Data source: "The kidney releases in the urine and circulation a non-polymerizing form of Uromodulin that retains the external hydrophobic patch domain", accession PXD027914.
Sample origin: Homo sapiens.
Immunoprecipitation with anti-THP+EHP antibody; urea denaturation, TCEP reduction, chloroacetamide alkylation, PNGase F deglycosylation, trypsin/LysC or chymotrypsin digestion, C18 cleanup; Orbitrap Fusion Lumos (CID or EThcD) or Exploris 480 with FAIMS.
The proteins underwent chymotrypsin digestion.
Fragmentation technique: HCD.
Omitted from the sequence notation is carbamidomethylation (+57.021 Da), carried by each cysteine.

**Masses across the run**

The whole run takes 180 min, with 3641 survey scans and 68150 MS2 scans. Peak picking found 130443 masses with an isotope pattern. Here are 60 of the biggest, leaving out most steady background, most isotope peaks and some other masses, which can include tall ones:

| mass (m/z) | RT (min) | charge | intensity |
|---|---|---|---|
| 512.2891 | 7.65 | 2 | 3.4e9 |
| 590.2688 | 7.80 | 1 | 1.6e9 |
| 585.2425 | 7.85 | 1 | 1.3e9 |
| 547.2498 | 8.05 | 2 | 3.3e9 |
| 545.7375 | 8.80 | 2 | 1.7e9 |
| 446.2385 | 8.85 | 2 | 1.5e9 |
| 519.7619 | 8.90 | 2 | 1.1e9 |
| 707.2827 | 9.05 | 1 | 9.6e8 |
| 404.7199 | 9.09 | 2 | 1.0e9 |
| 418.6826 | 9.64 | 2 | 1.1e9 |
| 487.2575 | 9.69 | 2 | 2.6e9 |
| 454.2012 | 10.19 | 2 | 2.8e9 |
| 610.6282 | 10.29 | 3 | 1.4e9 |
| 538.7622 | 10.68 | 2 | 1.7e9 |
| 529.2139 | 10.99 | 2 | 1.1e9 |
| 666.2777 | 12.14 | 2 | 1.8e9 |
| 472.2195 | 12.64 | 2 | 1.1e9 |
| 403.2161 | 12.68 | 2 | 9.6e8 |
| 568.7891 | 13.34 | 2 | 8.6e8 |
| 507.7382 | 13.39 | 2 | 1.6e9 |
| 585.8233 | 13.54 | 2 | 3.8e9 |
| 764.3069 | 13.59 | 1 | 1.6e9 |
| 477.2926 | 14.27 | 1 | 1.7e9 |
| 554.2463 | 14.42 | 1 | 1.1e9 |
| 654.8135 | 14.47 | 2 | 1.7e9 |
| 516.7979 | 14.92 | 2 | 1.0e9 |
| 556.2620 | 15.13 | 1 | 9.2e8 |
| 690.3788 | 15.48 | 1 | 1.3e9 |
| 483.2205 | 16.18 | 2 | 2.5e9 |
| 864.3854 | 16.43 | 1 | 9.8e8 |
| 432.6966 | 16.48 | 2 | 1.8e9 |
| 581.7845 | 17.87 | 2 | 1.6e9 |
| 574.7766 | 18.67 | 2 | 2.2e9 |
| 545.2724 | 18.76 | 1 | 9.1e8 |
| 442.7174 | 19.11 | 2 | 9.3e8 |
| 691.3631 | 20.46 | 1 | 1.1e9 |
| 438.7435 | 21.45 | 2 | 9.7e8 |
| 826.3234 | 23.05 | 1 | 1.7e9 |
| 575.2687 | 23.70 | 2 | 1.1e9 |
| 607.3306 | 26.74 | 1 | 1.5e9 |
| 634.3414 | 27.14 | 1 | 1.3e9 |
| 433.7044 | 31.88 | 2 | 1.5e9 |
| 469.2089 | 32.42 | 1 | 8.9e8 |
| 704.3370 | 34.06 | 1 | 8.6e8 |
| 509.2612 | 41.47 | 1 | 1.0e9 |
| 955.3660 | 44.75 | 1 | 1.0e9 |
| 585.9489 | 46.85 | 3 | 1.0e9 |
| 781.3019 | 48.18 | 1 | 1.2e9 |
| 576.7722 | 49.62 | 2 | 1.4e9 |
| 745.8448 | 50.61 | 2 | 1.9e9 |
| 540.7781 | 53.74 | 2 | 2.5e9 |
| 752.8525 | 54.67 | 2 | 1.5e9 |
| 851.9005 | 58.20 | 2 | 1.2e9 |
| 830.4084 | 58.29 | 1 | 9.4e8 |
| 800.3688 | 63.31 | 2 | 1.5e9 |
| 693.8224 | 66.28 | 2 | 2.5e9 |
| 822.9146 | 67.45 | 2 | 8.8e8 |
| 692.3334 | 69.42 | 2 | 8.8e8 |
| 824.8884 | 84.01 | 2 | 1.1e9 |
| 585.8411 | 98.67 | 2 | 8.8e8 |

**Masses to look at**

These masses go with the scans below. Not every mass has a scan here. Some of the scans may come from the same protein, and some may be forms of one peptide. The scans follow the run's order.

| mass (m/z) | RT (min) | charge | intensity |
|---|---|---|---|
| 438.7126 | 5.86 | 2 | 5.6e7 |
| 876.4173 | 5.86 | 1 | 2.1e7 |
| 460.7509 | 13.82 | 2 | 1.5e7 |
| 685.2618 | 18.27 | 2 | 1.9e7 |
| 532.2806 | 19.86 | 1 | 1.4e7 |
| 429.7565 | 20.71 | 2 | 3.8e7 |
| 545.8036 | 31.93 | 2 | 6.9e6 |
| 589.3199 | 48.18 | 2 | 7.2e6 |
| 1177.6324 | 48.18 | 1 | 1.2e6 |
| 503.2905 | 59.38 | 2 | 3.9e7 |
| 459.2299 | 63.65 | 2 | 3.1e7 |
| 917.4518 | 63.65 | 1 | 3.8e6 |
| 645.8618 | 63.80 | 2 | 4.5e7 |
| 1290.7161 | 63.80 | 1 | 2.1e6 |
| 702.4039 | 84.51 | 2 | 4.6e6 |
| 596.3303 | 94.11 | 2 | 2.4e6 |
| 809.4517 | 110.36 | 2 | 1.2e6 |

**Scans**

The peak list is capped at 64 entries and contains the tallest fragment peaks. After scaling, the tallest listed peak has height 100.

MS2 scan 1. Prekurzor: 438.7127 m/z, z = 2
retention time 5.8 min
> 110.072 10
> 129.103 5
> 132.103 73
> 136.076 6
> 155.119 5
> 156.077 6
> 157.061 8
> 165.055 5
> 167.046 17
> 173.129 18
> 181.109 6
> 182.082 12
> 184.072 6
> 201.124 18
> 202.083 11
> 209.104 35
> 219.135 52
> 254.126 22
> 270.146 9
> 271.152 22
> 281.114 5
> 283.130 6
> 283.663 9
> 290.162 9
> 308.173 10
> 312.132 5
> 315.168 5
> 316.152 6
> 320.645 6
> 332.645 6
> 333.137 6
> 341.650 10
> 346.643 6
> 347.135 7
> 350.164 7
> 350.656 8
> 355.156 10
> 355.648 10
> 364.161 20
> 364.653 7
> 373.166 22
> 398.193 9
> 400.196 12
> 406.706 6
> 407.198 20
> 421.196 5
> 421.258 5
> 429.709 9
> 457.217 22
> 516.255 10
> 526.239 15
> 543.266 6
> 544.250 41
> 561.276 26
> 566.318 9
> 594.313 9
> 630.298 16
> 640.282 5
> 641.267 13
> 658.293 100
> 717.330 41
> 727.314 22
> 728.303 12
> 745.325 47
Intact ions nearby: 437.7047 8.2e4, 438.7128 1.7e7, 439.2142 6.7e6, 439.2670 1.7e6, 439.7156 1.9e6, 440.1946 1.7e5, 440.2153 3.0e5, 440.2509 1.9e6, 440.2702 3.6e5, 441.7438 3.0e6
Ranked matches:
- NREGSNSL: 95%
Source protein: Pro-epidermal growth factor (EGF, P01133)
Marked peaks: 132.103: y1 | 219.135: y2 | 271.152: b2 | 400.196: b3 | 457.217: b4 | 544.250: b5 | 658.293: b6 | 745.325: b7 | 373.166: b7²⁺ | 201.124: y2-H2O | 315.168: y3-H2O | 316.152: y3-NH3 | 254.126: b2-NH3 | 526.239: b5-H2O | 640.282: b6-H2O | 641.267: b6-NH3 | 320.645: b6-H2O²⁺ | 727.314: b7-H2O | 728.303: b7-NH3 | 364.161: b7-H2O²⁺ | 364.653: b7-NH3²⁺ | 516.255: a5 | 630.298: a6 | 717.330: a7 | 429.709: precursor-H2O²⁺ | 184.072: int. SN-H2O | 202.083: int. SN

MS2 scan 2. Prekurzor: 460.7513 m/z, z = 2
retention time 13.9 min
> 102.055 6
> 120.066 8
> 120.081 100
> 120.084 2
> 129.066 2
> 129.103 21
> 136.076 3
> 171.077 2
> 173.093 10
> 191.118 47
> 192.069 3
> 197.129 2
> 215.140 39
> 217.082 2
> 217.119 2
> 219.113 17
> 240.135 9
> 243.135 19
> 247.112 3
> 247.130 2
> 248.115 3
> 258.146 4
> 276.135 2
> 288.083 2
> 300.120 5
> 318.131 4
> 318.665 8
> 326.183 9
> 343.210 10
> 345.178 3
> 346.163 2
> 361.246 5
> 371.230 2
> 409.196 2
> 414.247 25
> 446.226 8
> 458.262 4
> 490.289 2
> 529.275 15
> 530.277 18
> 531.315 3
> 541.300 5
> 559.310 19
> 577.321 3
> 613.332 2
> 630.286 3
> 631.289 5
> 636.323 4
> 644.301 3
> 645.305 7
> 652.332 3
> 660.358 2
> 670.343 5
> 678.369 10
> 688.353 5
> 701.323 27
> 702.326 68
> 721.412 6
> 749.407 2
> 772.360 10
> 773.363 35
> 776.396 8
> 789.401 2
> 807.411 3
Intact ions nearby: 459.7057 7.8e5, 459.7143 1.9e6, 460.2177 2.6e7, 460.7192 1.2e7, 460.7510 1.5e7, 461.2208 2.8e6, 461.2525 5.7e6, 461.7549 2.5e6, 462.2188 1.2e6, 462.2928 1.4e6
Ranked matches:
- LETSEKIT: 99%
Source protein: Pro-epidermal growth factor (EGF, P01133)
Marked peaks: 120.066: y1 | 361.246: y3 | 490.289: y4 | 577.321: y5 | 678.369: y6 | 807.411: y7 | 243.135: b2 | 688.353: b6 | 102.055: y1-H2O | 559.310: y5-H2O | 660.358: y6-H2O | 789.401: y7-H2O | 670.343: b6-H2O | 215.140: a2

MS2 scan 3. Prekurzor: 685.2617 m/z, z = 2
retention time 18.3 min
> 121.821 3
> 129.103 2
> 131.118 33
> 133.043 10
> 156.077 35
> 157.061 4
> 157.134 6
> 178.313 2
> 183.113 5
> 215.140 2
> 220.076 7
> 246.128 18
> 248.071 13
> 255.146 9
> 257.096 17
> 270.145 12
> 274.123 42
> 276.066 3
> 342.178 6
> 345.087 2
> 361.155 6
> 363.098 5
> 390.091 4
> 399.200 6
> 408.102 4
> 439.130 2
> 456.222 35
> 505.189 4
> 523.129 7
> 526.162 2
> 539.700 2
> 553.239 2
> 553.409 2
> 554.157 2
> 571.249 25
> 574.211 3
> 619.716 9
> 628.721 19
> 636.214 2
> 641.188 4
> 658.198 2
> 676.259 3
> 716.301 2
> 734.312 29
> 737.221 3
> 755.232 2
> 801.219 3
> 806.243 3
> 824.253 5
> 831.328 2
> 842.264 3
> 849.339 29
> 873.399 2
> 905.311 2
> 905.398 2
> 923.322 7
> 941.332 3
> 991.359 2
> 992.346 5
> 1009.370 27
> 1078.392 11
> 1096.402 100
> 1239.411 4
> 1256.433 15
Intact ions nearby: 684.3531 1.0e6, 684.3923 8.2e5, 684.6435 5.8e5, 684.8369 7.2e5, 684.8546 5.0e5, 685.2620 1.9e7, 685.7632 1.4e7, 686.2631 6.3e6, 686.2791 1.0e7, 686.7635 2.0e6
Ranked matches:
- ICSCDYDGGSVH: 99%
Source protein: Pro-epidermal growth factor (EGF, P01133)
Marked peaks: 156.077: y1 | 255.146: y2 | 342.178: y3 | 399.200: y4 | 456.222: y5 | 571.249: y6 | 734.312: y7 | 849.339: y8 | 1009.370: y9 | 505.189: y9²⁺ | 1096.402: y10 | 1256.433: y11 | 628.721: y11²⁺ | 274.123: b2 | 361.155: b3 | 636.214: b5 | 553.239: y6-H2O | 716.301: y7-H2O | 831.328: y8-H2O | 991.359: y9-H2O | 1078.392: y10-H2O | 539.700: y10-H2O²⁺ | 619.716: y11-H2O²⁺ | 246.128: a2 | 676.259: precursor-H2O²⁺ | 220.076: int. CS-CO | 248.071: int. CS | 276.066: int. CD | 345.087: int. SCD-H2O | 363.098: int. SCD | 390.091: int. CSC-H2O | 408.102: int. CSC | 439.130: int. CDY | 523.129: int. CSCD | 526.162: int. SCDY | 554.157: int. CDYD | 133.043: imm C(cam)

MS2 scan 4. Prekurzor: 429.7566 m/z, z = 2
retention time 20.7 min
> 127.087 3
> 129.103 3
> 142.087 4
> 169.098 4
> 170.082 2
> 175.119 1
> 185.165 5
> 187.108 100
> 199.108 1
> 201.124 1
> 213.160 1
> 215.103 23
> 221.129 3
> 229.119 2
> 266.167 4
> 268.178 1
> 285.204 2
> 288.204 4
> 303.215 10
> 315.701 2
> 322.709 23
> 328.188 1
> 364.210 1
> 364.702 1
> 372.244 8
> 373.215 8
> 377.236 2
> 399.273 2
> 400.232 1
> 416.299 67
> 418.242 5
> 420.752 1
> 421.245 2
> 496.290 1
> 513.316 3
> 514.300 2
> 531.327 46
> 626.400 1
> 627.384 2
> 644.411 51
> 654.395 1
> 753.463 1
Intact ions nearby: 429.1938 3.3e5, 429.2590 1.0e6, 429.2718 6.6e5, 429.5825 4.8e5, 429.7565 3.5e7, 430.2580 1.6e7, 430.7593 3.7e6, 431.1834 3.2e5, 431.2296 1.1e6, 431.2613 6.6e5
Ranked matches:
- DVLDKRL: 99%
Source protein: Pro-epidermal growth factor (EGF, P01133)
Marked peaks: 288.204: y2 | 416.299: y3 | 531.327: y4 | 266.167: y4²⁺ | 644.411: y5 | 322.709: y5²⁺ | 372.244: y6²⁺ | 215.103: b2 | 328.188: b3 | 364.210: b6²⁺ | 399.273: y3-NH3 | 513.316: y4-H2O | 514.300: y4-NH3 | 626.400: y5-H2O | 627.384: y5-NH3 | 187.108: a2 | 420.752: precursor-H2O²⁺ | 421.245: precursor-NH3²⁺ | 185.165: int. VL-CO | 201.124: int. LD-CO | 213.160: int. VL | 229.119: int. LD | 285.204: int. KR | 400.232: int. DKR

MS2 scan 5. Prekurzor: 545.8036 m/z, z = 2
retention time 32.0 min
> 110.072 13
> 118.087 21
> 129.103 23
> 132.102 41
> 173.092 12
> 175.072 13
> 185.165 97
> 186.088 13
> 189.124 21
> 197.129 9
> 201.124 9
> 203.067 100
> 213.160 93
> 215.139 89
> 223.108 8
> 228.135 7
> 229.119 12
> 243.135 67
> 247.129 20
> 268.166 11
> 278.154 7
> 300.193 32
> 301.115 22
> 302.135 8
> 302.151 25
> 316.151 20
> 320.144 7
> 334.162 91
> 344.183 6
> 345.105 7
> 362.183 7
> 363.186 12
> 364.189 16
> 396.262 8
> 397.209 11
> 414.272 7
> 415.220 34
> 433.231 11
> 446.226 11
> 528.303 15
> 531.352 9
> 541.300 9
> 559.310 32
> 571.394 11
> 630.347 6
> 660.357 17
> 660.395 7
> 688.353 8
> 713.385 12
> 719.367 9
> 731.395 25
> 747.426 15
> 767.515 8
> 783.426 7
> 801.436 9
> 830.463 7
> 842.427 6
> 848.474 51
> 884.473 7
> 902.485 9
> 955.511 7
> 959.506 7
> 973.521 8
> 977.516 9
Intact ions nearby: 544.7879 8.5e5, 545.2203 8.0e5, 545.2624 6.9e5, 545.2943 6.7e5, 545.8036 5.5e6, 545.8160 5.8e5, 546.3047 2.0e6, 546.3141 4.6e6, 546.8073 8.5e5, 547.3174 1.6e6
Against scan 2, this peptide measures about 170.10 Da heavier. Shared peaks include scan 2's b2 and b6. Moved by the same mass: scan 2's y3 to 531.352 (y5 here), y4 to 660.395 (y6 here), y5 to 747.426 (y7 here), y6 to 848.474 (y8 here), y7 to 977.516 (y9 here).
Ranked matches:
- LETSEKITAV: 99%
Source protein: Pro-epidermal growth factor (EGF, P01133)
Marked peaks: 118.087: y1 | 189.124: y2 | 531.352: y5 | 660.395: y6 | 747.426: y7 | 848.474: y8 | 977.516: y9 | 243.135: b2 | 344.183: b3 | 688.353: b6 | 801.436: b7 | 902.485: b8 | 973.521: b9 | 830.463: y8-H2O | 959.506: y9-H2O | 783.426: b7-H2O | 884.473: b8-H2O | 955.511: b9-H2O | 215.139: a2 | 660.357: a6 | 414.272: int. KITA | 446.226: int. TSEK

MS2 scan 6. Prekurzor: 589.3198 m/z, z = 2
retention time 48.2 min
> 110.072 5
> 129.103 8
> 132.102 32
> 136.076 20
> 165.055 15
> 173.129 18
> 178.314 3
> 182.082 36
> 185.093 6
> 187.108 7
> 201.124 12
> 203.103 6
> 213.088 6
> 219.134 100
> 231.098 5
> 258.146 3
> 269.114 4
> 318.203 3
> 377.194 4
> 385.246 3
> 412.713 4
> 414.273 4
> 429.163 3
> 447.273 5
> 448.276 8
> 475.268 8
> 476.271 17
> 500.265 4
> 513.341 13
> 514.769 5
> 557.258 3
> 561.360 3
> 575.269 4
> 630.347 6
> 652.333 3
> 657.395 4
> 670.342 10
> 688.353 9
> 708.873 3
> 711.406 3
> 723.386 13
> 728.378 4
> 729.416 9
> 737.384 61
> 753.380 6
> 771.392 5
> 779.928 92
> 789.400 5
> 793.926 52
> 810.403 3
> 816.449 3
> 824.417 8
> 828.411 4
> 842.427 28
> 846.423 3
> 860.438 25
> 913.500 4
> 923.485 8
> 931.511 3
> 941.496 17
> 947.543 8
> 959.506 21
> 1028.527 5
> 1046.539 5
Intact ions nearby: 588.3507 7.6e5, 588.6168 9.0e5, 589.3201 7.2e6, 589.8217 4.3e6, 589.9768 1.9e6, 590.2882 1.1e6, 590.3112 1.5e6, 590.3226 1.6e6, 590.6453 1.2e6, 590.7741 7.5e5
Ranked matches:
- ETSEKITAVSL: 99%
Source protein: Pro-epidermal growth factor (EGF, P01133)
Marked peaks: 132.102: y1 | 219.134: y2 | 318.203: y3 | 947.543: y9 | 231.098: b2 | 575.269: b5 | 688.353: b6 | 789.400: b7 | 860.438: b8 | 959.506: b9 | 1046.539: b10 | 201.124: y2-H2O | 213.088: b2-H2O | 429.163: b4-H2O | 557.258: b5-H2O | 670.342: b6-H2O | 771.392: b7-H2O | 842.427: b8-H2O | 941.496: b9-H2O | 1028.527: b10-H2O | 514.769: b10-H2O²⁺ | 203.103: a2 | 931.511: a9 | 258.146: int. AVS | 385.246: int. ITAV | 414.273: int. KITA

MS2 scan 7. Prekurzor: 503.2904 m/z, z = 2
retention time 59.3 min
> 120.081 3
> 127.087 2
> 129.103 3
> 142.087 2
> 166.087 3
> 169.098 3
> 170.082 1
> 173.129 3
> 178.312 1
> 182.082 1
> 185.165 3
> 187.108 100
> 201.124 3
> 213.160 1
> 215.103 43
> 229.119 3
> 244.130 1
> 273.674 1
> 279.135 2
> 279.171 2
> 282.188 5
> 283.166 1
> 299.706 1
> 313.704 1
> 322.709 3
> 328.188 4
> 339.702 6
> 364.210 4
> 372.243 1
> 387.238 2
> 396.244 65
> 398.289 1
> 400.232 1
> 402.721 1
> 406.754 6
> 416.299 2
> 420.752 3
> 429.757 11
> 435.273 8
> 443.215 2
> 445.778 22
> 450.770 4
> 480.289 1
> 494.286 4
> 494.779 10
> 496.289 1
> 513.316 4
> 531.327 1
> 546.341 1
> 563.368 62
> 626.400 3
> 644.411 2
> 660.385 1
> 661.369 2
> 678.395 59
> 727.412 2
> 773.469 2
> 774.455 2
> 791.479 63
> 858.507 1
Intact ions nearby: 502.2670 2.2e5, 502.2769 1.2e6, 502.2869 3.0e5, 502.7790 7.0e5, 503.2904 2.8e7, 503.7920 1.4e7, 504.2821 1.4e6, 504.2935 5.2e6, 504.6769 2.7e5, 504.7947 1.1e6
Compared with scan 4, this peptide measures about 147.07 Da heavier. Recurring here: scan 4's b2, b3 and b6²⁺. Moved by the same mass, divided by the ion's charge: that scan's y2 to 435.273 (y3 here), y3 to 563.368 (y4 here), y4 to 678.395 (y5 here), y4²⁺ to 339.702 (y5²⁺ here), y5 to 791.479 (y6 here).
Ranked matches:
- DVLDKRLF: 99%
Source protein: Pro-epidermal growth factor (EGF, P01133)
Marked peaks: 166.087: y1 | 279.171: y2 | 435.273: y3 | 563.368: y4 | 282.188: y4²⁺ | 678.395: y5 | 339.702: y5²⁺ | 791.479: y6 | 396.244: y6²⁺ | 445.778: y7²⁺ | 215.103: b2 | 328.188: b3 | 443.215: b4 | 727.412: b6 | 364.210: b6²⁺ | 420.752: b7²⁺ | 546.341: y4-NH3 | 273.674: y4-NH3²⁺ | 660.385: y5-H2O | 661.369: y5-NH3 | 773.469: y6-H2O | 774.455: y6-NH3 | 387.238: y6-H2O²⁺ | 187.108: a2 | 494.286: precursor-H2O²⁺ | 494.779: precursor-NH3²⁺ | 185.165: int. VL-CO | 201.124: int. LD-CO | 213.160: int. VL | 229.119: int. LD | 244.130: int. DK | 398.289: int. KRL | 400.232: int. DKR | 513.316: int. LDKR | 120.081: imm F

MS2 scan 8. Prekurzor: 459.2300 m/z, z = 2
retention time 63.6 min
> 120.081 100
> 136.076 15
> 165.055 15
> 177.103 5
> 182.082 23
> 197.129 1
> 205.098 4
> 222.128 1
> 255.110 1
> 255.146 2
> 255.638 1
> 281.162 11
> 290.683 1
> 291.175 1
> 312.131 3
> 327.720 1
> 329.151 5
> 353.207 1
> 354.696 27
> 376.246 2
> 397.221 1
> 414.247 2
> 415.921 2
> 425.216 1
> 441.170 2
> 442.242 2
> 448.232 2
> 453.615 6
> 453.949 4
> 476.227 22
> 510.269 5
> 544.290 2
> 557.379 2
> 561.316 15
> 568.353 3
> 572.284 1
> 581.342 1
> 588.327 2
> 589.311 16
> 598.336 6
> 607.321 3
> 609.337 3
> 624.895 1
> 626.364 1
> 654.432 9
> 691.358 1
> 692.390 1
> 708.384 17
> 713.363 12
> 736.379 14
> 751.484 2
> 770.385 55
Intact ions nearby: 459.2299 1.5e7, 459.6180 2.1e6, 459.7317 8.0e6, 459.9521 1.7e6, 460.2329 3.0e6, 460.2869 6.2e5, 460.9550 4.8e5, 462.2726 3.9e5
Ranked matches:
- FGDRIFY: 99%
Source protein: Pro-epidermal growth factor (EGF, P01133)
Marked peaks: 182.082: y1 | 329.151: y2 | 598.336: y4 | 713.363: y5 | 770.385: y6 | 205.098: b2 | 476.227: b4 | 589.311: b5 | 736.379: b6 | 572.284: b5-NH3 | 177.103: a2 | 448.232: a4 | 561.316: a5 | 708.384: a6 | 442.242: int. GDRI | 120.081: imm F | 136.076: imm Y

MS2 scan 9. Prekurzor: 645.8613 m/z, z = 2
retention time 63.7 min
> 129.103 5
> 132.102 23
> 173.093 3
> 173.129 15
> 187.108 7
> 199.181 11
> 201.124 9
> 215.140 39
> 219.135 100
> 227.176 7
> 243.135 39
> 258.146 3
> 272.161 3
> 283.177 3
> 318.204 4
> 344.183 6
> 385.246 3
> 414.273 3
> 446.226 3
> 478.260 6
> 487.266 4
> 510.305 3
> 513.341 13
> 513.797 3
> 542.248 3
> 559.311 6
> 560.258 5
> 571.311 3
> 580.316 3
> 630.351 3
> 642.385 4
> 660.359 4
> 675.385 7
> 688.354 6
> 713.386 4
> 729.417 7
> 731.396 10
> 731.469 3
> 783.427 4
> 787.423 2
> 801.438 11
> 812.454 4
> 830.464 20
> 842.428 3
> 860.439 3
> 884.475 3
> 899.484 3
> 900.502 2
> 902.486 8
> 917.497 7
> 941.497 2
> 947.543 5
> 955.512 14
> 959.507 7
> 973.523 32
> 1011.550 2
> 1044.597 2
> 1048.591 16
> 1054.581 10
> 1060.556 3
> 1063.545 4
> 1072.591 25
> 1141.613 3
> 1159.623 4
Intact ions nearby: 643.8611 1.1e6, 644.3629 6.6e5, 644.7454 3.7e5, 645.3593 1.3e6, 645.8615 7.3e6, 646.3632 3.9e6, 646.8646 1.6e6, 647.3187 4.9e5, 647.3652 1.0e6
Relative to scan 6, this peptide measures about 113.08 Da heavier. Recurring here: that scan's y1, y2, y3 and y9. Moved by the same mass: that scan's b2 to 344.183 (b3 here), b5 to 688.354 (b6 here), b6 to 801.438 (b7 here), b7 to 902.486 (b8 here), b8 to 973.523 (b9 here).
Ranked matches:
- LETSEKITAVSL: 99%
Source protein: Pro-epidermal growth factor (EGF, P01133)
Marked peaks: 132.102: y1 | 219.135: y2 | 318.204: y3 | 731.469: y7 | 947.543: y9 | 1048.591: y10 | 243.135: b2 | 344.183: b3 | 560.258: b5 | 688.354: b6 | 801.438: b7 | 902.486: b8 | 973.523: b9 | 487.266: b9²⁺ | 1072.591: b10 | 1159.623: b11 | 580.316: b11²⁺ | 201.124: y2-H2O | 542.248: b5-H2O | 783.427: b7-H2O | 884.475: b8-H2O | 955.512: b9-H2O | 478.260: b9-H2O²⁺ | 1054.581: b10-H2O | 1141.613: b11-H2O | 571.311: b11-H2O²⁺ | 215.140: a2 | 660.359: a6 | 1044.597: a10 | 173.093: int. TA | 187.108: int. VS | 258.146: int. EK | 272.161: int. TAV | 385.246: int. ITAV | 414.273: int. KITA | 446.226: int. TSEK

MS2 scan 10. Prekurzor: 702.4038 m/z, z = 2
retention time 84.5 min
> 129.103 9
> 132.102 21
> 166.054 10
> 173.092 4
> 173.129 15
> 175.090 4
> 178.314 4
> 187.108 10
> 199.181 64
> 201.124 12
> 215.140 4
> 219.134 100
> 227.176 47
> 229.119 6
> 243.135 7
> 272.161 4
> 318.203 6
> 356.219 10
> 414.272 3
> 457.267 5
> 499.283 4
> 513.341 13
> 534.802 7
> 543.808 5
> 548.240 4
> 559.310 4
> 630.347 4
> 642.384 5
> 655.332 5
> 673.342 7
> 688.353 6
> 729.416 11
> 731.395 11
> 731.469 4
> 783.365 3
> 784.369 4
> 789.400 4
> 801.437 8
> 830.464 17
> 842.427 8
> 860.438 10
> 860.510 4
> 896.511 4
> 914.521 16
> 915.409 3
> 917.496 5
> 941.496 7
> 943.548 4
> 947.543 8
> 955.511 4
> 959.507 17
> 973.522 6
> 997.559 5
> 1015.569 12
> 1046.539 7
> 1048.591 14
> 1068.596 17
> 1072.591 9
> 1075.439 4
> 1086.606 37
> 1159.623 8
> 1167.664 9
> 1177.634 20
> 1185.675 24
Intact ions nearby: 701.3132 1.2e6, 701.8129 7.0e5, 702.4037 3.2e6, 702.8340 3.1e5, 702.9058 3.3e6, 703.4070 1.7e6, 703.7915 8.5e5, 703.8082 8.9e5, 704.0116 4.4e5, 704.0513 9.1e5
Relative to scan 9, this peptide measures about 113.09 Da heavier. Shared peaks include that scan's y1, y2, y3, y7, y9 and y10. Moved by the same mass: that scan's b2 to 356.219 (b3 here), b3 to 457.267 (b4 here), b5 to 673.342 (b6 here), b6 to 801.437 (b7 here), b7 to 914.521 (b8 here).
Ranked matches:
- LLETSEKITAVSL: 99%
Source protein: Pro-epidermal growth factor (EGF, P01133)
Marked peaks: 132.102: y1 | 219.134: y2 | 318.203: y3 | 731.469: y7 | 860.510: y8 | 947.543: y9 | 1048.591: y10 | 1177.634: y11 | 227.176: b2 | 356.219: b3 | 457.267: b4 | 673.342: b6 | 801.437: b7 | 914.521: b8 | 1015.569: b9 | 1086.606: b10 | 543.808: b10²⁺ | 1185.675: b11 | 201.124: y2-H2O | 1159.623: y11-H2O | 655.332: b6-H2O | 896.511: b8-H2O | 997.559: b9-H2O | 499.283: b9-H2O²⁺ | 1068.596: b10-H2O | 534.802: b10-H2O²⁺ | 1167.664: b11-H2O | 199.181: a2 | 173.092: int. TA | 187.108: int. VS | 215.140: int. IT | 243.135: int. LE | 272.161: int. TAV | 414.272: int. KITA

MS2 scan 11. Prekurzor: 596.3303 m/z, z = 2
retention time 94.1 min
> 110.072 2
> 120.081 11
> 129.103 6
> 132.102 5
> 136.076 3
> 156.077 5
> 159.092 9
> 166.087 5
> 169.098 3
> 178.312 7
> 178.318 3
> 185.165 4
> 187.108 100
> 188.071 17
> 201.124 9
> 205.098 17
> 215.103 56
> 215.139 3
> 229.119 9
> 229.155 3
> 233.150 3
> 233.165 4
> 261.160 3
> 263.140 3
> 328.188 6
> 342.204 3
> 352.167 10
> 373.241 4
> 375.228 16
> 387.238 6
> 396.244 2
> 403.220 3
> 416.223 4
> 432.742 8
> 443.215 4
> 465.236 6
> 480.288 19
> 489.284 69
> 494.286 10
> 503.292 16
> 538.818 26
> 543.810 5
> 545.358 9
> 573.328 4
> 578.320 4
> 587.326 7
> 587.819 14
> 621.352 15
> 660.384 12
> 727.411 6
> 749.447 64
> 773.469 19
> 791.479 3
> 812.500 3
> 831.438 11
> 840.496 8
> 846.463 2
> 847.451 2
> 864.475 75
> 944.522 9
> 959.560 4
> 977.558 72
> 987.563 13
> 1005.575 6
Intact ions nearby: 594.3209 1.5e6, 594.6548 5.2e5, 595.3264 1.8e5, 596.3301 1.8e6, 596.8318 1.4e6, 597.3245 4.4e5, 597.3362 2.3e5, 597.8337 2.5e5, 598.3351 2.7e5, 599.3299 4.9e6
Relative to scan 7, this peptide measures about 186.08 Da heavier. Shared peaks include that scan's b2, b3, b4 and b6. Shifted by that mass, divided by the ion's charge: scan 7's y1 to 352.167 (y2 here), y3 to 621.352 (y4 here), y4 to 749.447 (y5 here), y4²⁺ to 375.228 (y5²⁺ here), y5 to 864.475 (y6 here).
Ranked matches:
- DVLDKRLFW: 99%
Source protein: Pro-epidermal growth factor (EGF, P01133)
Marked peaks: 205.098: y1 | 352.167: y2 | 621.352: y4 | 749.447: y5 | 375.228: y5²⁺ | 864.475: y6 | 432.742: y6²⁺ | 977.558: y7 | 489.284: y7²⁺ | 538.818: y8²⁺ | 215.103: b2 | 328.188: b3 | 443.215: b4 | 727.411: b6 | 840.496: b7 | 987.563: b8 | 494.286: b8²⁺ | 846.463: y6-H2O | 847.451: y6-NH3 | 187.108: a2 | 812.500: a7 | 587.326: precursor-H2O²⁺ | 587.819: precursor-NH3²⁺ | 201.124: int. LD-CO | 229.119: int. LD | 233.165: int. LF-CO | 261.160: int. LF | 545.358: int. KRLF | 120.081: imm F | 159.092: imm W

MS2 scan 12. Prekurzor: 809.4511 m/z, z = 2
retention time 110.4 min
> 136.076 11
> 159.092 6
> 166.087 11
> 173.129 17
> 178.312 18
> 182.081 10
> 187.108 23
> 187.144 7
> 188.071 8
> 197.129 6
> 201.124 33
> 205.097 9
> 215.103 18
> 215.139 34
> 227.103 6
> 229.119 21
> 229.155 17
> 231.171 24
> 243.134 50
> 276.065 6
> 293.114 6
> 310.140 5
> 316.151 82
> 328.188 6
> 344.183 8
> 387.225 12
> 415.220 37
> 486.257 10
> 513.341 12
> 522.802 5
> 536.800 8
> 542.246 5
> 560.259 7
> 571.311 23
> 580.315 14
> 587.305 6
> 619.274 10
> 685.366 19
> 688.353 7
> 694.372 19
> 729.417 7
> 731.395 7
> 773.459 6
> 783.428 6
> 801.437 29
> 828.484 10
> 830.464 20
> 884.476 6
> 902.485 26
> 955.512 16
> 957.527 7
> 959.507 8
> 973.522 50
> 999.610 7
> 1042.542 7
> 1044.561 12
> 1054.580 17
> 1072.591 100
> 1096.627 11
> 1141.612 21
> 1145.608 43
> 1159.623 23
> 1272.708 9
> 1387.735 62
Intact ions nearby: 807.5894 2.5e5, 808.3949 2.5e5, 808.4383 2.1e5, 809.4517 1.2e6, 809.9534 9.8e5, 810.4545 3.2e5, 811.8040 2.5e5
Relative to scan 9, the neutral mass is about 327.18 Da heavier. Recurring here: scan 9's b5, b6, b7, b8, b9, b10, b11 and b11²⁺.
Ranked matches:
- LETSEKITAVSLDVL: 99%
Source protein: Pro-epidermal growth factor (EGF, P01133)
Marked peaks: 231.171: y2 | 243.134: b2 | 344.183: b3 | 560.259: b5 | 688.353: b6 | 801.437: b7 | 902.485: b8 | 973.522: b9 | 1072.591: b10 | 536.800: b10²⁺ | 1159.623: b11 | 580.315: b11²⁺ | 1272.708: b12 | 1387.735: b13 | 694.372: b13²⁺ | 328.188: y3-H2O | 542.246: b5-H2O | 783.428: b7-H2O | 884.476: b8-H2O | 955.512: b9-H2O | 1054.580: b10-H2O | 1141.612: b11-H2O | 571.311: b11-H2O²⁺ | 685.366: b13-H2O²⁺ | 215.139: a2 | 173.129: int. SL-CO | 187.108: int. VS | 201.124: int. SL | 215.103: int. DV | 229.119: int. LD | 316.151: int. SLD | 415.220: int. VSLD

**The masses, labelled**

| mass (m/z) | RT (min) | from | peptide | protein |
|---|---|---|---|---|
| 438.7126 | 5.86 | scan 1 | NREGSNSL | EGF |
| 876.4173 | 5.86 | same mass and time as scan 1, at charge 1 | NREGSNSL | EGF |
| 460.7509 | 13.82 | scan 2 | LETSEKIT | EGF |
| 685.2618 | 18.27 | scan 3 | ICSCDYDGGSVH | EGF |
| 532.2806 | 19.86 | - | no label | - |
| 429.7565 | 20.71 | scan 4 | DVLDKRL | EGF |
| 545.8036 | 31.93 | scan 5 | LETSEKITAV | EGF |
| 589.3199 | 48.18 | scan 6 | ETSEKITAVSL | EGF |
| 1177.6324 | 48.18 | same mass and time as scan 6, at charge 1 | ETSEKITAVSL | EGF |
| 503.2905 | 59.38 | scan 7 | DVLDKRLF | EGF |
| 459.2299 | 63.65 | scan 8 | FGDRIFY | EGF |
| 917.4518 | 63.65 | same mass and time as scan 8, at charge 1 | FGDRIFY | EGF |
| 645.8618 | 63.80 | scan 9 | LETSEKITAVSL | EGF |
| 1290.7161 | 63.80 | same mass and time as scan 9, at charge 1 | LETSEKITAVSL | EGF |
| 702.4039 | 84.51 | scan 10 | LLETSEKITAVSL | EGF |
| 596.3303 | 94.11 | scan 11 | DVLDKRLFW | EGF |
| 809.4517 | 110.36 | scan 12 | LETSEKITAVSLDVL | EGF |

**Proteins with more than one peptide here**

- Scans 1, 2, 3, 4, 5, 6, 7, 8, 9, 10, 11 and 12: 12 peptides of Pro-epidermal growth factor (EGF, P01133). These scans cover residues 195-216, 220-239 and 255-261 of its 1207 residues.